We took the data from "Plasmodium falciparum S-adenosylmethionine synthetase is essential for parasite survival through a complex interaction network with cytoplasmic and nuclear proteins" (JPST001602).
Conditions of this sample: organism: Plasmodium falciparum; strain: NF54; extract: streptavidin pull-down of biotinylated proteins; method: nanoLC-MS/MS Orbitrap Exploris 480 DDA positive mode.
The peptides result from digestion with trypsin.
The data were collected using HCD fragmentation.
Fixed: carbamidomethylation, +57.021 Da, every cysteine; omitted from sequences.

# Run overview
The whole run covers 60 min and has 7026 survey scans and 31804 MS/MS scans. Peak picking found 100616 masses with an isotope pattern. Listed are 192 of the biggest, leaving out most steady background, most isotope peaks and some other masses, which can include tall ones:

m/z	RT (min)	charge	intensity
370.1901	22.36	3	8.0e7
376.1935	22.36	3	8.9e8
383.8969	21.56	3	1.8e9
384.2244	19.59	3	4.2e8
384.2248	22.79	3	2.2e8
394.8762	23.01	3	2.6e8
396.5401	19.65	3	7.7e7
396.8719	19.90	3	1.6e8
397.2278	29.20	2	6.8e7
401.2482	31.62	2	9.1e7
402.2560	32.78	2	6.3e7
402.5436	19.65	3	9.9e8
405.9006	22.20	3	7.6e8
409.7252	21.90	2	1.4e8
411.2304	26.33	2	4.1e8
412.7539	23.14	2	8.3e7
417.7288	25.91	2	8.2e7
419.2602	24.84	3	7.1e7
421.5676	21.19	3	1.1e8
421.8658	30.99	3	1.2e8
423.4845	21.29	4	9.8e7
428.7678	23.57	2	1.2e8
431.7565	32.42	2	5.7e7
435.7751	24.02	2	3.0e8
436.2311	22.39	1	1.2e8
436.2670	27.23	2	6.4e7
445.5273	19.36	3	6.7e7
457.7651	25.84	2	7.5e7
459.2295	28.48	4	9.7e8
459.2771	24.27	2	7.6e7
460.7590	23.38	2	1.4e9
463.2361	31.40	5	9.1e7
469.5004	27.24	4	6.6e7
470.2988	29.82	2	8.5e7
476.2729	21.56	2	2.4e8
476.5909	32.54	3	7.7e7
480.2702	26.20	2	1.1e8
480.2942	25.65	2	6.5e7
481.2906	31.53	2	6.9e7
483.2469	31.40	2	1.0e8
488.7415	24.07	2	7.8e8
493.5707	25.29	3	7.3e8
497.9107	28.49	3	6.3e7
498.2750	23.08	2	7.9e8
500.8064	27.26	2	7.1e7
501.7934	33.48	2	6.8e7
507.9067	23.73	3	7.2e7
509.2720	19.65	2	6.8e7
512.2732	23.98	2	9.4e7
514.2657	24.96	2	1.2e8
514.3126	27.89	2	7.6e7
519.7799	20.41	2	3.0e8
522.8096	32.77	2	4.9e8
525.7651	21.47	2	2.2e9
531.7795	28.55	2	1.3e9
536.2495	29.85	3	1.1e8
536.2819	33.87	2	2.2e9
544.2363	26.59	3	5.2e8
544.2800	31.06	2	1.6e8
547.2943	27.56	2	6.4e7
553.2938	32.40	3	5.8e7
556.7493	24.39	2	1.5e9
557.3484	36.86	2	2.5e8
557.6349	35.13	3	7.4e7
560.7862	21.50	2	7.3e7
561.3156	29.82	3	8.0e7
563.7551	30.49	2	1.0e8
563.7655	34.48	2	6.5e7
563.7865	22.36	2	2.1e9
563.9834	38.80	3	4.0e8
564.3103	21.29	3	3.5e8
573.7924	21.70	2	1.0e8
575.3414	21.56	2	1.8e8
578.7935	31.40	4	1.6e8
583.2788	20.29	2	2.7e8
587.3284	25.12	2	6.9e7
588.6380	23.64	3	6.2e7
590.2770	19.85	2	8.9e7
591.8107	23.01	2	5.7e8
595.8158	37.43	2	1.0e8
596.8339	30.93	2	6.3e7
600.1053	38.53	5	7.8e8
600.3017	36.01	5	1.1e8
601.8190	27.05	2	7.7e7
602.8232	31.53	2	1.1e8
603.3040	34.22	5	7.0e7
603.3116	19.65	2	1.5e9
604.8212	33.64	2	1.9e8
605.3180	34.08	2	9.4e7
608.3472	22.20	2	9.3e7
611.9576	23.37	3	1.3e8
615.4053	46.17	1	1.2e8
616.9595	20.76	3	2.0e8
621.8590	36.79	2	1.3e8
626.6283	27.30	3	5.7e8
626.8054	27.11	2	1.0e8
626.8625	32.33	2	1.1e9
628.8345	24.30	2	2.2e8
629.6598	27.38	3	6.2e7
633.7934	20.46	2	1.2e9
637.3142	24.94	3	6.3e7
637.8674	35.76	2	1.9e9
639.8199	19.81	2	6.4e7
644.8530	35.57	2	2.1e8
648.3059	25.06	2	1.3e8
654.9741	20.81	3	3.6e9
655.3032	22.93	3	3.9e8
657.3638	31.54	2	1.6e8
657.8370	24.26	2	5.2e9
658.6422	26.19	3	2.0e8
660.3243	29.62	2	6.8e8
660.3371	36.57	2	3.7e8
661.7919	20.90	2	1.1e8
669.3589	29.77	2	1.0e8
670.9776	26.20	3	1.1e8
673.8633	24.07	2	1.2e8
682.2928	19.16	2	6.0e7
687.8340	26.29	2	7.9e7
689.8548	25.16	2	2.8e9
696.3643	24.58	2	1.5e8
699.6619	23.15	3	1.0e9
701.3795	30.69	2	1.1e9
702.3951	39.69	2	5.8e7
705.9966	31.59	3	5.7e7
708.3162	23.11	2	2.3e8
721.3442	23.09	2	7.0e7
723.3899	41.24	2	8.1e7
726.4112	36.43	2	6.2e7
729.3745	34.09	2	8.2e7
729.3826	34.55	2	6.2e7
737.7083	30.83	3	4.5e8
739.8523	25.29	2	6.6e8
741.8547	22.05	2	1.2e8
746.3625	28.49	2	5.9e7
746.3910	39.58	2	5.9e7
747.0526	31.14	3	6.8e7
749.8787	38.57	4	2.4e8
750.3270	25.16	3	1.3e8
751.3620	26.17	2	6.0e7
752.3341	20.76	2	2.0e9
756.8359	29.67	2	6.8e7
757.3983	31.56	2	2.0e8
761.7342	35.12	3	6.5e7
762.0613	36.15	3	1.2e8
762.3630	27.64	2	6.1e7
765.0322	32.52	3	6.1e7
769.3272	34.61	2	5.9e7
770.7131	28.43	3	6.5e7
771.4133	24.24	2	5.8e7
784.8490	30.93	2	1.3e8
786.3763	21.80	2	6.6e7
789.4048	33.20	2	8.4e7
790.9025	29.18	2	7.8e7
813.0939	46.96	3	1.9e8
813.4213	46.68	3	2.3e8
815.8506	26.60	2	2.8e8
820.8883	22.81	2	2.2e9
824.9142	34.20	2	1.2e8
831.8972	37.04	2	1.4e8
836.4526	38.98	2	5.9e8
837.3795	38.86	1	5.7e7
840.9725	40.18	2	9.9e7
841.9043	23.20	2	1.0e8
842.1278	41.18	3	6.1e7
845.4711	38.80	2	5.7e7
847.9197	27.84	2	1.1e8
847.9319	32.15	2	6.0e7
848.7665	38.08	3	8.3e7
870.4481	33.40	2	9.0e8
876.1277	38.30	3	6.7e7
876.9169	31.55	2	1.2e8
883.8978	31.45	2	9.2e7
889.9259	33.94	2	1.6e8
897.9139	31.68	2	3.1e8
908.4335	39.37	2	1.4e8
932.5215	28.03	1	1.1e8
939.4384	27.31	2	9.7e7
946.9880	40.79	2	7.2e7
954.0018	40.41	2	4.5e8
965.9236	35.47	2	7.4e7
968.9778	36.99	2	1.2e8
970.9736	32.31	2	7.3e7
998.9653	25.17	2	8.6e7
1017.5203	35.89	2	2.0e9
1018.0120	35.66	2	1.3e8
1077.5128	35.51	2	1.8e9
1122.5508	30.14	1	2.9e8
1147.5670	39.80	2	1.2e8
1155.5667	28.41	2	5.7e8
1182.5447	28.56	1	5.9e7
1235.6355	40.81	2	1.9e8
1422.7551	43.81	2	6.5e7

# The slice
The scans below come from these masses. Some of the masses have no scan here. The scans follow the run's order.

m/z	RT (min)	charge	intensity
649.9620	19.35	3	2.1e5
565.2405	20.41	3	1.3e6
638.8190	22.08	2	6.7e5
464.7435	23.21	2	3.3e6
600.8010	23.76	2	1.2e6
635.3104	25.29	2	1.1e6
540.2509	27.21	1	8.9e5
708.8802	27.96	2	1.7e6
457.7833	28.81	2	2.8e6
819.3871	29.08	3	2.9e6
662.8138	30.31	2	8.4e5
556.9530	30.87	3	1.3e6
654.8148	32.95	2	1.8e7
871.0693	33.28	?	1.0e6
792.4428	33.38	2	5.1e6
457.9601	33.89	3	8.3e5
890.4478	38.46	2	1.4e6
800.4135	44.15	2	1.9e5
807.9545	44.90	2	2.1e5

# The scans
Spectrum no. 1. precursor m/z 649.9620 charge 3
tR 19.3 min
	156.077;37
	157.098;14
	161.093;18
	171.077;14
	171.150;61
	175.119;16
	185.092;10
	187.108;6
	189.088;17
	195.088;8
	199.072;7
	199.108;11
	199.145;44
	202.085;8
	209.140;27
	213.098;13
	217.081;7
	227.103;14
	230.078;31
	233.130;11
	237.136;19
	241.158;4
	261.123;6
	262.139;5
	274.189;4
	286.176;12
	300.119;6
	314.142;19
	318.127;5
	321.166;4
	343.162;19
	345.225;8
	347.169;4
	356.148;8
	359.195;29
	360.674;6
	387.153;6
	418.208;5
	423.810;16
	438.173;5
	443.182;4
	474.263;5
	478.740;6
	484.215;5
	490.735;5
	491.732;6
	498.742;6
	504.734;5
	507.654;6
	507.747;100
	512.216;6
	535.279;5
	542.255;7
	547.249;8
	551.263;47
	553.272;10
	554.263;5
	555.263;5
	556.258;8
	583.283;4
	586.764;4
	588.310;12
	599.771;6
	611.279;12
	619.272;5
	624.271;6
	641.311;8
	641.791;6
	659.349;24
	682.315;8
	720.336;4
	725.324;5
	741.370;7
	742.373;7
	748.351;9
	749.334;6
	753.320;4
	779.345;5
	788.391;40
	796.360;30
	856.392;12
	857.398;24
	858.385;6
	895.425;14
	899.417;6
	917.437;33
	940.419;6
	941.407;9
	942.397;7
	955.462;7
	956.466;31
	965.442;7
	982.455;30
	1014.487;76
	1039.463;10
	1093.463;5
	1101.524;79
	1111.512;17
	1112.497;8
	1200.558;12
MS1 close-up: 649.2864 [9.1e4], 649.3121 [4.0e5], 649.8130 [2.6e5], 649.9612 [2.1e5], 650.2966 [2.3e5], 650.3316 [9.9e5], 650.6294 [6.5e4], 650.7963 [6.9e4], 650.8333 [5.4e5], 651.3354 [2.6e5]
Best match: HVTTDGHPYYYNSVTGH 85%; alternatively another sequence or form 15%
Labelled peaks:
156.077	y1
213.098	y2
314.142	y3
940.419	y8
237.136	b2
554.263	b5
611.279	b6
748.351	b7
504.734	b9 2+
195.088	y2-H2O
209.140	a2
583.283	a6

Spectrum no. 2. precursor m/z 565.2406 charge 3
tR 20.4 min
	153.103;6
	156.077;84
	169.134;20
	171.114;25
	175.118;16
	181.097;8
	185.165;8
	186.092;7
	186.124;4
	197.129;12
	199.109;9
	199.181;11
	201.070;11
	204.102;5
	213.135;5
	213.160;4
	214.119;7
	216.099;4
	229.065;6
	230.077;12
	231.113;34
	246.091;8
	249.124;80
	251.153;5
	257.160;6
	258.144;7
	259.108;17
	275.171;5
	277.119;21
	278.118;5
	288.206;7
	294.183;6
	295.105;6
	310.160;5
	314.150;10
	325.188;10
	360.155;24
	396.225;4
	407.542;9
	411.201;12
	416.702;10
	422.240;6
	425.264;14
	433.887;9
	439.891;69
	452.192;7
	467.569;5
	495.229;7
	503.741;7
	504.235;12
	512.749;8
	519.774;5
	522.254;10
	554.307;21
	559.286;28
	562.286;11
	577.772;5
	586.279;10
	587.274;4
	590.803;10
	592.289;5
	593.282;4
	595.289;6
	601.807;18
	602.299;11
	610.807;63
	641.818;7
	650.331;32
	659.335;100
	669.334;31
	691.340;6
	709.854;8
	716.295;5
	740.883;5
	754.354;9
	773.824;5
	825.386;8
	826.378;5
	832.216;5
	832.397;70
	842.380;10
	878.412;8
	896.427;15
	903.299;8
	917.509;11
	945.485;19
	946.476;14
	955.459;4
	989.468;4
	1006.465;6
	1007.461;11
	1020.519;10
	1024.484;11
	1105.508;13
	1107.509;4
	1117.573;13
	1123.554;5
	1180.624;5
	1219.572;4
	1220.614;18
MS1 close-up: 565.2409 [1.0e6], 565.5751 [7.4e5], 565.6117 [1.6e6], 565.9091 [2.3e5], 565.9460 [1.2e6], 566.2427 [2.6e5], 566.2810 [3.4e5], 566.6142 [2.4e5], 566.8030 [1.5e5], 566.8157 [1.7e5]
Best match: MNDNNCIYDEHIR 99%
Labelled peaks:
175.118	y1
288.206	y2
425.264	y3
213.135	y3 2+
554.307	y4
669.334	y5
832.397	y6
416.702	y6 2+
945.485	y7
1105.508	y8
246.091	b2
229.065	b2-NH3

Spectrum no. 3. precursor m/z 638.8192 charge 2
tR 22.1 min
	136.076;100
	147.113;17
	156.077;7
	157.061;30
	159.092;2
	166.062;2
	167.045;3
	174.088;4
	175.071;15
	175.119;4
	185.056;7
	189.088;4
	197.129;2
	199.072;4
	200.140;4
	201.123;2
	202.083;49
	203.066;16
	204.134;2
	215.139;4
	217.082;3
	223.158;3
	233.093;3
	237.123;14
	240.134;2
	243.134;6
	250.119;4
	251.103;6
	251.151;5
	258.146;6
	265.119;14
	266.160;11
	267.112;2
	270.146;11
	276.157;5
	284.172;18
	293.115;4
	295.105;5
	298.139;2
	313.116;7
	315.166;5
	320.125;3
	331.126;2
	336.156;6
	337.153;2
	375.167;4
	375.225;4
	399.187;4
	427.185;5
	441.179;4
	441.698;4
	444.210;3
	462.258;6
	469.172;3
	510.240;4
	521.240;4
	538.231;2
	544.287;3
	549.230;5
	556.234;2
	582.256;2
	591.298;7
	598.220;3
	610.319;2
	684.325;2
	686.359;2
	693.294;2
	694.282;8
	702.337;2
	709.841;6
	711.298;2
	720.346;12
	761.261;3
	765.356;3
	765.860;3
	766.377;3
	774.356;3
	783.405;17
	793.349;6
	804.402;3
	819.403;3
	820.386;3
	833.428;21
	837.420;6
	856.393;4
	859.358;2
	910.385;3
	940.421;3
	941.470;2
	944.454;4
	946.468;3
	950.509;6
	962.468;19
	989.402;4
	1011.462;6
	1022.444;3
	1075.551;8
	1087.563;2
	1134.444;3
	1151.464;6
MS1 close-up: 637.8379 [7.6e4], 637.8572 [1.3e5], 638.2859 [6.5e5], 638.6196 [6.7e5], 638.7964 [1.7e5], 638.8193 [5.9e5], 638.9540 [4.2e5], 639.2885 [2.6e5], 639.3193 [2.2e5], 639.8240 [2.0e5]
Best match: SNIEIEESVEK 99%
Labelled peaks:
147.113	y1
276.157	y2
375.225	y3
462.258	y4
591.298	y5
720.346	y6
833.428	y7
962.468	y8
1075.551	y9
202.083	b2
315.166	b3
444.210	b4
258.146	y2-H2O
702.337	y6-H2O
944.454	y8-H2O
185.056	b2-NH3
298.139	b3-NH3
427.185	b4-NH3
174.088	a2

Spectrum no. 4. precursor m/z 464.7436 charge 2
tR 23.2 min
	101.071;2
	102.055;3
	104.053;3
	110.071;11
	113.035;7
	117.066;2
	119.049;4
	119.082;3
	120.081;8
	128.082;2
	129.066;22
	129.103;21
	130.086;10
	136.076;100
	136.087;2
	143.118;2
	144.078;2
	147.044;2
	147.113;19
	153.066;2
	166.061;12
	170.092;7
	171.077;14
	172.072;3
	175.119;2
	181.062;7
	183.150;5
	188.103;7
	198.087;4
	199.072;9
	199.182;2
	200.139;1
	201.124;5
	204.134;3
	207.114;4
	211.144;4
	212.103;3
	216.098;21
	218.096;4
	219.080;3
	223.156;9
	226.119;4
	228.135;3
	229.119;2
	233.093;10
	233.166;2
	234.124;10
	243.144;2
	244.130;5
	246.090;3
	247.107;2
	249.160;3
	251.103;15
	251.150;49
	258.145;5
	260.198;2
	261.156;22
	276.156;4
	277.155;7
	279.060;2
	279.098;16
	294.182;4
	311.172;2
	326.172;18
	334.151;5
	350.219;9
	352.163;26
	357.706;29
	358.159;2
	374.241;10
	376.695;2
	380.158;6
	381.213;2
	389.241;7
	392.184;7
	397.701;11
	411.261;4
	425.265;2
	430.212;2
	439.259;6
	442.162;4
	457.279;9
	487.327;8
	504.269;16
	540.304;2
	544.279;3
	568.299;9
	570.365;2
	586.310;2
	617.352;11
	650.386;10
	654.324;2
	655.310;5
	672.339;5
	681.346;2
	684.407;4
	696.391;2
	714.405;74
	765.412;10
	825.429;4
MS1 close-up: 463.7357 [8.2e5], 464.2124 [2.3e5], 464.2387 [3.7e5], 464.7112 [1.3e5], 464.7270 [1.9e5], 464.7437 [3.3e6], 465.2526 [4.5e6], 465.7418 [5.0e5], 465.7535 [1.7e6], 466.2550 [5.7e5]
Best match: YDYLINK 99%
Labelled peaks:
147.113	y1
261.156	y2
374.241	y3
487.327	y4
650.386	y5
765.412	y6
279.098	b2
442.162	b3
129.103	y1-H2O
130.086	y1-NH3
243.144	y2-H2O
244.130	y2-NH3
251.103	a2
392.184	DYL internal
136.076	Imm-Y

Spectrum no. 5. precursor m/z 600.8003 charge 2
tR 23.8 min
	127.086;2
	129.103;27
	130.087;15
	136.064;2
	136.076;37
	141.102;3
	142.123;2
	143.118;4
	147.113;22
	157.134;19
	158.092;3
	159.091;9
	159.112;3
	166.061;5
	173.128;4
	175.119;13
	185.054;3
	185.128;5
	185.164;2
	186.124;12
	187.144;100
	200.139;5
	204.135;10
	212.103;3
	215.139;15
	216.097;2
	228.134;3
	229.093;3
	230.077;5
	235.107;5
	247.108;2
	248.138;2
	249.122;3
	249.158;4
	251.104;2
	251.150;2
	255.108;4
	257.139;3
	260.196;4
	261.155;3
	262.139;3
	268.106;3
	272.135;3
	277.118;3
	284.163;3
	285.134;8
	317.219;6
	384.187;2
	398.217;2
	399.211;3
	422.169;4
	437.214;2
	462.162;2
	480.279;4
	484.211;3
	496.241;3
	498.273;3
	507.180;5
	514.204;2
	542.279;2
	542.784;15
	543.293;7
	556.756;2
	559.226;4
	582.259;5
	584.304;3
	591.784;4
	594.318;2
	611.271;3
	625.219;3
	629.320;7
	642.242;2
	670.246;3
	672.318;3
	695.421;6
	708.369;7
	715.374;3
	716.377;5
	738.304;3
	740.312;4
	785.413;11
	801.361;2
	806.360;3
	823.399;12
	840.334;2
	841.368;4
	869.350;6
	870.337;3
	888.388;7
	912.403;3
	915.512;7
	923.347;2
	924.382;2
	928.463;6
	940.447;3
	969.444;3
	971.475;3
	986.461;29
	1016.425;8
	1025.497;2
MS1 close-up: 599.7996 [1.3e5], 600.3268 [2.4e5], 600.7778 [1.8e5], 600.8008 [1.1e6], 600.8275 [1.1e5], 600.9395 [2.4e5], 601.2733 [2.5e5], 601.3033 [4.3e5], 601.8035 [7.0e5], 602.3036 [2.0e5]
Best match: TLYDNNYLGK 99%
Labelled peaks:
147.113	y1
204.135	y2
317.219	y3
480.279	y4
708.369	y6
823.399	y7
986.461	y8
215.139	b2
129.103	y1-H2O
130.087	y1-NH3
186.124	y2-H2O
187.144	a2
229.093	NN internal
230.077	DN internal
136.076	Imm-Y
Probable second peptide in the scan: AIFEEDYADK, charge 2, m/z 600.78; its peaks: b2 185.128, y2 262.139, y4 496.241, y5 611.271, y6 740.312, y7 869.350, y8 1016.425

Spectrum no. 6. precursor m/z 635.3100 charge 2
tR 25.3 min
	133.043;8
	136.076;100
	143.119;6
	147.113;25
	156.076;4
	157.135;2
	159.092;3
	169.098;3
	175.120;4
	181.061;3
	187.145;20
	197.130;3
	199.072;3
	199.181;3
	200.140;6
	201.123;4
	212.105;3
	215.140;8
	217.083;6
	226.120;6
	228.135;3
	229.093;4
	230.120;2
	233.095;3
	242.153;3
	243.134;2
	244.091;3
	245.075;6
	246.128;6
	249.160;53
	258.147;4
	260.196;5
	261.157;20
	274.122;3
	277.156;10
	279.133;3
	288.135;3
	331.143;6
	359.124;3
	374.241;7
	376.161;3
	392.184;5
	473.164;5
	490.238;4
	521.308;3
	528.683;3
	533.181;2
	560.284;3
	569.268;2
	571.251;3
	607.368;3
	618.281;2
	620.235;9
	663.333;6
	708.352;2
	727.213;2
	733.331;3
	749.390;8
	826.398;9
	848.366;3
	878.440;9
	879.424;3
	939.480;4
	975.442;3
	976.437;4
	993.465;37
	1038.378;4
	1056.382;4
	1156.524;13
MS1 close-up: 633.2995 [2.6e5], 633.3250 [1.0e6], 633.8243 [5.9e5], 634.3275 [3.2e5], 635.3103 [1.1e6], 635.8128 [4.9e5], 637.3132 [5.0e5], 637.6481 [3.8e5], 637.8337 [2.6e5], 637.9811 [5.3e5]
Best match: LYDENNFLNK 99%
Labelled peaks:
147.113	y1
261.157	y2
374.241	y3
521.308	y4
749.390	y6
878.440	y7
993.465	y8
1156.524	y9
277.156	b2
392.184	b3
976.437	y8-NH3
249.160	a2
200.140	LN-CO internal
217.083	DE-CO internal
228.135	LN internal
229.093	NN internal
245.075	DE internal
359.124	DEN internal
376.161	NNF internal
473.164	DENN internal
136.076	Imm-Y

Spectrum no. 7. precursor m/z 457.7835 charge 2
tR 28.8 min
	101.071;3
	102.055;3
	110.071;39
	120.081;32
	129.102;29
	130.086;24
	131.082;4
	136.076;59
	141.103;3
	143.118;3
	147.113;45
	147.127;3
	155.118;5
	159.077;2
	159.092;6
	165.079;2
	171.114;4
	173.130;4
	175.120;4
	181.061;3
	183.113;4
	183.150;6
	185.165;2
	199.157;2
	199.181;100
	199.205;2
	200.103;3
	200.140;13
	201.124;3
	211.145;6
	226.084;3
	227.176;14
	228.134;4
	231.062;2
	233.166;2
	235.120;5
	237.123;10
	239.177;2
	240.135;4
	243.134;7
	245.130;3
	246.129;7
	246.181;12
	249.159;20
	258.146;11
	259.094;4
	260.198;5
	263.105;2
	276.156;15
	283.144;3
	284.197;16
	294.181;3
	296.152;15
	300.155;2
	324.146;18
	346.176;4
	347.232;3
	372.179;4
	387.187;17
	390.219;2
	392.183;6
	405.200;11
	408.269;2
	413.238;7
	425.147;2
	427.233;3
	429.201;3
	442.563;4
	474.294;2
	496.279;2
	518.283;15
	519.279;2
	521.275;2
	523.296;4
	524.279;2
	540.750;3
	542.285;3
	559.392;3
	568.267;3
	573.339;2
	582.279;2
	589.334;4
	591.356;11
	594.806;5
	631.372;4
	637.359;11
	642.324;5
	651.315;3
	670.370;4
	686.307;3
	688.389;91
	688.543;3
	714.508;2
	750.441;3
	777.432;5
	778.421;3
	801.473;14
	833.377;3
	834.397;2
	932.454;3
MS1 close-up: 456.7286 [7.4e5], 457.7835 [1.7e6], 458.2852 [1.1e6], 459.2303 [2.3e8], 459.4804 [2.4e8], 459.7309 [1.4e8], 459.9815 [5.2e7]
Best match: LIGLIEEK 99%
Labelled peaks:
147.113	y1
276.156	y2
405.200	y3
518.283	y4
631.372	y5
688.389	y6
801.473	y7
227.176	b2
284.197	b3
129.102	y1-H2O
130.086	y1-NH3
258.146	y2-H2O
387.187	y3-H2O
750.441	b7-H2O
199.181	a2
143.118	IG-CO internal
171.114	IG internal
243.134	IE internal
259.094	EE internal
372.179	IEE internal
413.238	GLIE internal
102.055	Imm-E
Probable second peptide in the scan: HWPFTVK, charge 2, m/z 457.75; its peaks: y2 246.181, b2 324.146, y3 347.232, b4 568.267, y5 591.356, y6 777.432

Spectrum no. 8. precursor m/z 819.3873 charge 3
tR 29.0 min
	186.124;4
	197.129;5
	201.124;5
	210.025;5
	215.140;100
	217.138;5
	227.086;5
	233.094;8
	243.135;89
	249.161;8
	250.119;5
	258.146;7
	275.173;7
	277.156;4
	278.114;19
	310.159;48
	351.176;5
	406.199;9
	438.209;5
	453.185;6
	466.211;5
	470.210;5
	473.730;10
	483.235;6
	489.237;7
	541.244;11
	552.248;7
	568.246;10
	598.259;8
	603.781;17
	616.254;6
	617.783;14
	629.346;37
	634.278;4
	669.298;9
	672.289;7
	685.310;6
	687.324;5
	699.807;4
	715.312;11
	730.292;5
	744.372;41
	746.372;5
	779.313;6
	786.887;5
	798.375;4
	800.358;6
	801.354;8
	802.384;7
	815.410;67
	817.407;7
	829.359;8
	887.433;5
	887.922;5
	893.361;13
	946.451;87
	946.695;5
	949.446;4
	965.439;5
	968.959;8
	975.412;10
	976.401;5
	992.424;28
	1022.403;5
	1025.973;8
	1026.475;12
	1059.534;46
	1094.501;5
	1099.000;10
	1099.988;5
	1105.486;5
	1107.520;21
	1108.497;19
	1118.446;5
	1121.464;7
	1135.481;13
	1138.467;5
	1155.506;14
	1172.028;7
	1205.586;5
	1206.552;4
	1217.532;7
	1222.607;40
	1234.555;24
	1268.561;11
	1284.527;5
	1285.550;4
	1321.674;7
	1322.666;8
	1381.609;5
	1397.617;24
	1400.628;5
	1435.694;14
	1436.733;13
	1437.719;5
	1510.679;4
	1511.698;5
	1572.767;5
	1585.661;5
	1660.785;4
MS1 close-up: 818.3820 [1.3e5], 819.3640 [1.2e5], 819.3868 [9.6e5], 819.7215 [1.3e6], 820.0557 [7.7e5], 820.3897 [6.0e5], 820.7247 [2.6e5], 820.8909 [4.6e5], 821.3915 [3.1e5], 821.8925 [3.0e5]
Best match: LEYNYNSHNVYIMADK(bio)QK 90%
Labelled peaks:
275.173	y2
629.346	y3
744.372	y4
815.410	y5
946.451	y6
473.730	y6 2+
1059.534	y7
1222.607	y8
1321.674	y9
1435.694	y10
1572.767	y11
786.887	y11 2+
887.433	y13 2+
968.959	y14 2+
1025.973	y15 2+
1107.520	y16 2+
1172.028	y17 2+
243.135	b2
406.199	b3
1135.481	b9
568.246	b9 2+
1234.555	b10
617.783	b10 2+
1397.617	b11
1510.679	b12
1155.506	b17 2+
258.146	y2-NH3
798.375	y5-NH3
1205.586	y8-NH3
1099.000	y16-NH3 2+
1118.446	b9-NH3
1217.532	b10-NH3
215.140	a2
1206.552	a10
249.161	YI-CO internal
250.119	YN-CO internal
277.156	YI internal
278.114	YN internal
351.176	HNV internal
438.209	SHNV internal
453.185	NSHN internal
470.210	DK(bio) internal
541.244	ADK(bio) internal
672.289	MADK(bio) internal
1026.475	y15 2+ isotope
1322.666	y9 isotope

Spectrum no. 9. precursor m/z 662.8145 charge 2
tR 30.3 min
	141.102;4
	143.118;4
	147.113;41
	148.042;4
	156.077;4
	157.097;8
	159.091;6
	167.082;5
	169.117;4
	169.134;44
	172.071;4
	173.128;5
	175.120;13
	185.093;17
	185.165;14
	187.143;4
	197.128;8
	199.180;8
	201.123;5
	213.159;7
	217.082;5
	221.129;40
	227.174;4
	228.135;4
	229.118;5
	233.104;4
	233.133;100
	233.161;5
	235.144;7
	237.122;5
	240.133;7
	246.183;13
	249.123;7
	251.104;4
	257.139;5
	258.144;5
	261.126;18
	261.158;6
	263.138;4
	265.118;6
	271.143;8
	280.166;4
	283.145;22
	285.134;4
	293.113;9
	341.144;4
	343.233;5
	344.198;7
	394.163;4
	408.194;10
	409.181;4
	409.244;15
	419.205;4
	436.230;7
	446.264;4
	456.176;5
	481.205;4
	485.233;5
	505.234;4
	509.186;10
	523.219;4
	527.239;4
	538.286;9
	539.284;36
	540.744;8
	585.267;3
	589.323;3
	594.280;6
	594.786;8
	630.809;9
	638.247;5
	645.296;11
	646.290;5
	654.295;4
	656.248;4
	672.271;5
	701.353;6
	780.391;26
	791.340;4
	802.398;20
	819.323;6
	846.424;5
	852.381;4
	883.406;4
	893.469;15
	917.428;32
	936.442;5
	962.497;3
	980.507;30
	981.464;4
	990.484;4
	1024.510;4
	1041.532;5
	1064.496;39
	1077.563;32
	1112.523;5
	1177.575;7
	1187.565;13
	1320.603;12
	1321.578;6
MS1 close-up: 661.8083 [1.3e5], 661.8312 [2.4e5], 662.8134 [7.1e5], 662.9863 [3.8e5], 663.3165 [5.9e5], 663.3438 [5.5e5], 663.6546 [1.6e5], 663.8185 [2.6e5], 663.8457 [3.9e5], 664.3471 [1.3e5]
Best match: M(ox)LFDTYEYVK 99%
Labelled peaks:
147.113	y1
246.183	y2
409.244	y3
538.286	y4
701.353	y5
802.398	y6
917.428	y7
1064.496	y8
1177.575	y9
261.126	b2
408.194	b3
523.219	b4
197.128	b2-CH4SO
344.198	b3-CH4SO
852.381	b7-CH4SO
233.133	a2
630.809	precursor-CH4SO 2+
654.295	precursor-NH3 2+
394.163	TYE internal
456.176	YEY internal
509.186	DTYE internal

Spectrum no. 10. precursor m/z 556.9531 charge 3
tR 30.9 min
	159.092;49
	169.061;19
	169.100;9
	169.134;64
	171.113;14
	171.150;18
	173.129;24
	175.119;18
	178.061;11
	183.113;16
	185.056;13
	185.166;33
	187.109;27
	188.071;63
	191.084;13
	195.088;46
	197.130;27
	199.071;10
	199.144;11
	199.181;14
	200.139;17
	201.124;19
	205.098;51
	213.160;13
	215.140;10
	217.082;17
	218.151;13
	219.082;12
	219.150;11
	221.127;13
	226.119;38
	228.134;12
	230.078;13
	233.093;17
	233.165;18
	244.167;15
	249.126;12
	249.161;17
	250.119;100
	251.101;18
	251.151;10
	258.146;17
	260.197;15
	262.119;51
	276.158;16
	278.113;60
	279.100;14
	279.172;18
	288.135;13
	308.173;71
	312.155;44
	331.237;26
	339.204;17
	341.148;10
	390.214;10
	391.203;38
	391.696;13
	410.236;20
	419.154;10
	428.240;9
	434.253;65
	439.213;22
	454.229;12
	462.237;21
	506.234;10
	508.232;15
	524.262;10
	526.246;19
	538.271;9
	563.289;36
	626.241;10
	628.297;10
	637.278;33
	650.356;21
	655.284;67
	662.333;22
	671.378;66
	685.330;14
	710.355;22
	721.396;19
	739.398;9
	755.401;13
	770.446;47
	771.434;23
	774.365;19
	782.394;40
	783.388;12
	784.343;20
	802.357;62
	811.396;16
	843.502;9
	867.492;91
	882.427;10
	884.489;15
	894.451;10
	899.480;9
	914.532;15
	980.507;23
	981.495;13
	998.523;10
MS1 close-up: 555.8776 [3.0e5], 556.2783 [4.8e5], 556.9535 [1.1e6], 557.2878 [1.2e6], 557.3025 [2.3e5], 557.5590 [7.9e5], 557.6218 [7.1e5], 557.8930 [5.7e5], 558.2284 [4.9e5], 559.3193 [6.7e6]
Best match: GHLMSEFPVDPQLAK 99%
Labelled peaks:
218.151	y2
331.237	y3
671.378	y6
770.446	y7
867.492	y8
434.253	y8 2+
195.088	b2
308.173	b3
439.213	b4
526.246	b5
655.284	b6
802.357	b7
200.139	y2-H2O
201.124	y2-NH3
508.232	b5-H2O
637.278	b6-H2O
784.343	b7-H2O
774.365	a7
312.155	PVD internal
339.204	PQL internal
341.148	DPQ internal
454.229	DPQL internal
650.356	PVDPQL internal

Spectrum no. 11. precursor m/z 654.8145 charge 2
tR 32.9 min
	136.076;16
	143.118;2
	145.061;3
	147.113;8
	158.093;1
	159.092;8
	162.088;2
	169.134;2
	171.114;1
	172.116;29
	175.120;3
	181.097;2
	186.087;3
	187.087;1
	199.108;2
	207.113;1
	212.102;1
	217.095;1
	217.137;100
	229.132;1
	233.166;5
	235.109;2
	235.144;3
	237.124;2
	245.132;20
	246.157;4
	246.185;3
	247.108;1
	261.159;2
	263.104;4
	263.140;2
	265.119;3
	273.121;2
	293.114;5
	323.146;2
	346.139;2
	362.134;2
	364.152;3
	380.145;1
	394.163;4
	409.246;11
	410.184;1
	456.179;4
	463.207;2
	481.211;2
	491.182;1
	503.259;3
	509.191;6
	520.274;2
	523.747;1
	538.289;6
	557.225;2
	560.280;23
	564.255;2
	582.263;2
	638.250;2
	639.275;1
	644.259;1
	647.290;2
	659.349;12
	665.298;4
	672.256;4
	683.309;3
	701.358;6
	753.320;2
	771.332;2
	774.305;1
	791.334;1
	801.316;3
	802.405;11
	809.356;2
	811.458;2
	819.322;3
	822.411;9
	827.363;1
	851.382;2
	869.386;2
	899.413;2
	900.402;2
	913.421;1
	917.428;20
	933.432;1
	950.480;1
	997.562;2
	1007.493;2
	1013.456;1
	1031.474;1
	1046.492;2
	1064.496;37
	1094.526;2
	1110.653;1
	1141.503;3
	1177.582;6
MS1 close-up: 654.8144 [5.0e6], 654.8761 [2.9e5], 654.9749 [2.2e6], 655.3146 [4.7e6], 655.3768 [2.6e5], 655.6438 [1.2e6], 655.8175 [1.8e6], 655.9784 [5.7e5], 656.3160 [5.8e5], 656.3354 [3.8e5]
Compared with scan 9, this peptide measures about 16.00 Da lighter. Shared peaks include scan 9's y2, y3, y4, y5, y6, y7, y8 and y9. Moved by the same mass: scan 9's b2 to 245.132.
Best match: MLFDTYEYVK 99%
Labelled peaks:
147.113	y1
246.185	y2
409.246	y3
538.289	y4
701.358	y5
802.405	y6
917.428	y7
1064.496	y8
1177.582	y9
245.132	b2
520.274	y4-H2O
899.413	y7-H2O
900.402	y7-NH3
1046.492	y8-H2O
523.747	y8-H2O 2+
217.137	a2
233.166	LF-CO internal
235.109	FD-CO internal
235.144	YV-CO internal
237.124	TY-CO internal
247.108	TY-H2O internal
261.159	LF internal
263.104	FD internal
263.140	YV internal
265.119	TY internal
293.114	YE internal
346.139	FDT-H2O internal
362.134	DTY-H2O internal
364.152	FDT internal
380.145	DTY internal
394.163	TYE internal
456.179	YEY internal
509.191	DTYE internal
557.225	TYEY internal
136.076	Imm-Y
Probable second peptide in the scan: NAHSATTWSGQYVGGAEAR, charge 3, m/z 654.98; its peaks: y1 175.120, b2 186.087, y2 246.157, b3 323.146, y5 503.259, y6 560.280, b6 582.263, y7 659.349, b7 683.309, y8 822.411, y10 1007.493, y11 1094.526, b11 1141.503

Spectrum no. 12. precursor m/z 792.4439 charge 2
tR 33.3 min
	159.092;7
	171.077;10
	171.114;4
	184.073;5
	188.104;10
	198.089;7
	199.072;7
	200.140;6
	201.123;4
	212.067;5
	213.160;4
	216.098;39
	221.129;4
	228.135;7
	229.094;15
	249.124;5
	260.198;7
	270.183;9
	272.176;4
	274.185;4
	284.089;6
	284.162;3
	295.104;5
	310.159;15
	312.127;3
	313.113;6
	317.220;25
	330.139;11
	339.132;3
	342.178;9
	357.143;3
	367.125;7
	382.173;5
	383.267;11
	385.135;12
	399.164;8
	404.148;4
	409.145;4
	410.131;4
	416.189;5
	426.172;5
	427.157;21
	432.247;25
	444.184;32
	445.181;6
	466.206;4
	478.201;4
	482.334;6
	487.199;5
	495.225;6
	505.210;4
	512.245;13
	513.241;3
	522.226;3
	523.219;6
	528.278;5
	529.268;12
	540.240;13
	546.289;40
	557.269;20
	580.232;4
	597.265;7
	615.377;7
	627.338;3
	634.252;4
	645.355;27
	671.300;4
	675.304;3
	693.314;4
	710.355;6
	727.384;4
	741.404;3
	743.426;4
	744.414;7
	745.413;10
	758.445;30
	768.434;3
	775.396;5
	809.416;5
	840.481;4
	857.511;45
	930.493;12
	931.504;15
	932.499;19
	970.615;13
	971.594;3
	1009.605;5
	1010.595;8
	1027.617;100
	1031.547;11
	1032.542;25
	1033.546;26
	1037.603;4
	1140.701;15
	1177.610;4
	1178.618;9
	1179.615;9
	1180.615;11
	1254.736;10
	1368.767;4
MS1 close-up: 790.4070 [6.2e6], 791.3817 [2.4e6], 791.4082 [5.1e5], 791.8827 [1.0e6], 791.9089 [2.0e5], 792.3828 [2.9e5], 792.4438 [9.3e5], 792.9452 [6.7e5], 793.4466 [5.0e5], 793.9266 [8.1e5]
Best match: NTNNIGIVLVNN(deam)GLK 99%
Labelled peaks:
260.198	y2
317.220	y3
432.247	y4
546.289	y5
645.355	y6
758.445	y7
857.511	y8
1027.617	y10
1140.701	y11
1254.736	y12
1368.767	y13
216.098	b2
330.139	b3
444.184	b4
557.269	b5
727.384	b7
529.268	y5-NH3
741.404	y7-NH3
840.481	y8-NH3
1010.595	y10-NH3
198.089	b2-H2O
199.072	b2-NH3
312.127	b3-H2O
313.113	b3-NH3
426.172	b4-H2O
427.157	b4-NH3
540.240	b5-NH3
597.265	b6-NH3
710.355	b7-NH3
809.416	b8-NH3
188.104	a2
416.189	a4
171.114	IG internal
200.140	NI-CO internal
213.160	IV internal
228.135	NI internal
229.094	NN internal
270.183	GIV internal
342.178	NNI internal
383.267	IGIV internal

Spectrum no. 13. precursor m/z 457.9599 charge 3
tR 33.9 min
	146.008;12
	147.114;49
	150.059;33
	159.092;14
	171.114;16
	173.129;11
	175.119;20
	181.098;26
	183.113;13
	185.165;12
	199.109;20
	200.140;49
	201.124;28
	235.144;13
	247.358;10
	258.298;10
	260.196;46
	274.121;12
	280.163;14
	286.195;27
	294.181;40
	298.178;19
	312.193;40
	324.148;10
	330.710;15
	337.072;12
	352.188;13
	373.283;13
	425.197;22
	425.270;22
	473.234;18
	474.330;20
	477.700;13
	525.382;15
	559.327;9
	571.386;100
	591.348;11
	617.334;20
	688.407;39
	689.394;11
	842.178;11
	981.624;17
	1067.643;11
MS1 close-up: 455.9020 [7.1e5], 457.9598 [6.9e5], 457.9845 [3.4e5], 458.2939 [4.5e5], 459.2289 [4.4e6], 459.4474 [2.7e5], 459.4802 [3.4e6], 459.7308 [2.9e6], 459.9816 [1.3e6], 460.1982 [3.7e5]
Best match: VYKPSLLPTILK 99%
Labelled peaks:
147.114	y1
260.196	y2
373.283	y3
474.330	y4
571.386	y5
286.195	y5 2+
688.407	b6
235.144	a2
294.181	LPT-H2O internal
298.178	PSL internal
312.193	LPT internal

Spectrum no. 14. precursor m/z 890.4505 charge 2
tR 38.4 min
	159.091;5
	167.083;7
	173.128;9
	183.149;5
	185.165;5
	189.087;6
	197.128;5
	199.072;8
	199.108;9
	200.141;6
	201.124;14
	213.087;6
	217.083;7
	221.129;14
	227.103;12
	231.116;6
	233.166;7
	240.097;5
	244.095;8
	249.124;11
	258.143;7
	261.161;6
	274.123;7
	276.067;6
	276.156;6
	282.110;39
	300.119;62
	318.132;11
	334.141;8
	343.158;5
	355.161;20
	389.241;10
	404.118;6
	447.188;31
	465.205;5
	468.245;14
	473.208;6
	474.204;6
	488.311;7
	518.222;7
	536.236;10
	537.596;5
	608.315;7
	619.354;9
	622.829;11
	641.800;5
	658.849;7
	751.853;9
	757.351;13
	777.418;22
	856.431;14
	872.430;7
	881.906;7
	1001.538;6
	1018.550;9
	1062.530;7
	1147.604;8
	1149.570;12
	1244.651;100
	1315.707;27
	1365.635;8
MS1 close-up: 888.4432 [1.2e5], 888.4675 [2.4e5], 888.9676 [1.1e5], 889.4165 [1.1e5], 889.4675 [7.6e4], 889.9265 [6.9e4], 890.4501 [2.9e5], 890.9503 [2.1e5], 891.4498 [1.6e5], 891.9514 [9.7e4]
Best match: DTTFAPEQISAMVLEK 99%
Labelled peaks:
276.156	y2
389.241	y3
488.311	y4
619.354	y5
777.418	y7
1018.550	y9
1147.604	y10
1244.651	y11
622.829	y11 2+
1315.707	y12
217.083	b2
318.132	b3
465.205	b4
536.236	b5
258.143	y2-H2O
1001.538	y9-NH3
199.072	b2-H2O
300.119	b3-H2O
447.188	b4-H2O
518.222	b5-H2O
189.087	a2
173.128	IS-CO internal
199.108	PE-CO internal
201.124	IS internal
221.129	TF-CO internal
227.103	PE internal
231.116	MV internal
249.124	TF internal
355.161	PEQ internal
468.245	PEQI internal

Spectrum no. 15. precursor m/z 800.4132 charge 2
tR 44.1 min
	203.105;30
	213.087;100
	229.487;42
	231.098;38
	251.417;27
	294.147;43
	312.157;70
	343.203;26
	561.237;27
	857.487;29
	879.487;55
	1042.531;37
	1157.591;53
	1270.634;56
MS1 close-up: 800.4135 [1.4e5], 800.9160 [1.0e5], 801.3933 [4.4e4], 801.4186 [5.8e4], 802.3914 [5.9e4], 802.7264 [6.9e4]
Best match: ETVLDYYIDDIIK 90%
Labelled peaks:
879.487	y7
1042.531	y8
1157.591	y9
1270.634	y10
231.098	b2
213.087	b2-H2O
312.157	b3-H2O
203.105	a2

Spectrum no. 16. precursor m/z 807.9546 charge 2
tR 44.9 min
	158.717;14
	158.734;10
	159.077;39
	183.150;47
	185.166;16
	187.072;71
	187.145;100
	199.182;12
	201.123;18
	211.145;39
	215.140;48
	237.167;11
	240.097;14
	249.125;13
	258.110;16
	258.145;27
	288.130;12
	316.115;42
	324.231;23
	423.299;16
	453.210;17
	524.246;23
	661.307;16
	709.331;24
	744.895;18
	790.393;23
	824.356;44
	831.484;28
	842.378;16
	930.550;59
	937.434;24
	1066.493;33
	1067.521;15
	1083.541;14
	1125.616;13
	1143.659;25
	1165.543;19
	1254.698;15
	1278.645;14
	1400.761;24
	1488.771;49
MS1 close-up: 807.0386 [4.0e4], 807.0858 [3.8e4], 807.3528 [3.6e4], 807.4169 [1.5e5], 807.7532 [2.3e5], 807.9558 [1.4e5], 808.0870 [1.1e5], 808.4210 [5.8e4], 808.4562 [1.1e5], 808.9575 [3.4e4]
Best match: TIEQNVVDTLLELK 70%; alternatively another sequence or form 30%
Labelled peaks:
831.484	y7
930.550	y8
1143.659	y10
1400.761	y12
215.140	b2
1254.698	y11-NH3
187.145	a2

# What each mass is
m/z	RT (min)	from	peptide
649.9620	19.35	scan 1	HVTTDGHPYYYNSVTGH
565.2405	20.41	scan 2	MNDNNCIYDEHIR
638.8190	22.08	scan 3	SNIEIEESVEK
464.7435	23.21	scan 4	YDYLINK
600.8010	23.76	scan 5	TLYDNNYLGK
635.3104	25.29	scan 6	LYDENNFLNK
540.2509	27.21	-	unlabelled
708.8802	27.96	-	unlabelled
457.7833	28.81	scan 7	LIGLIEEK
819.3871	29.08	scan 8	LEYNYNSHNVYIMADK(bio)QK
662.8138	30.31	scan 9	M(ox)LFDTYEYVK
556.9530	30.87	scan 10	GHLMSEFPVDPQLAK
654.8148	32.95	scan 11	MLFDTYEYVK
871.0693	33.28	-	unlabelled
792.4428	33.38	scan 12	NTNNIGIVLVNN(deam)GLK
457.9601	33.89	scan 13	VYKPSLLPTILK
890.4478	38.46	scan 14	DTTFAPEQISAMVLEK
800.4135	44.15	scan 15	ETVLDYYIDDIIK
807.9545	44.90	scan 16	TIEQNVVDTLLELK (uncertain)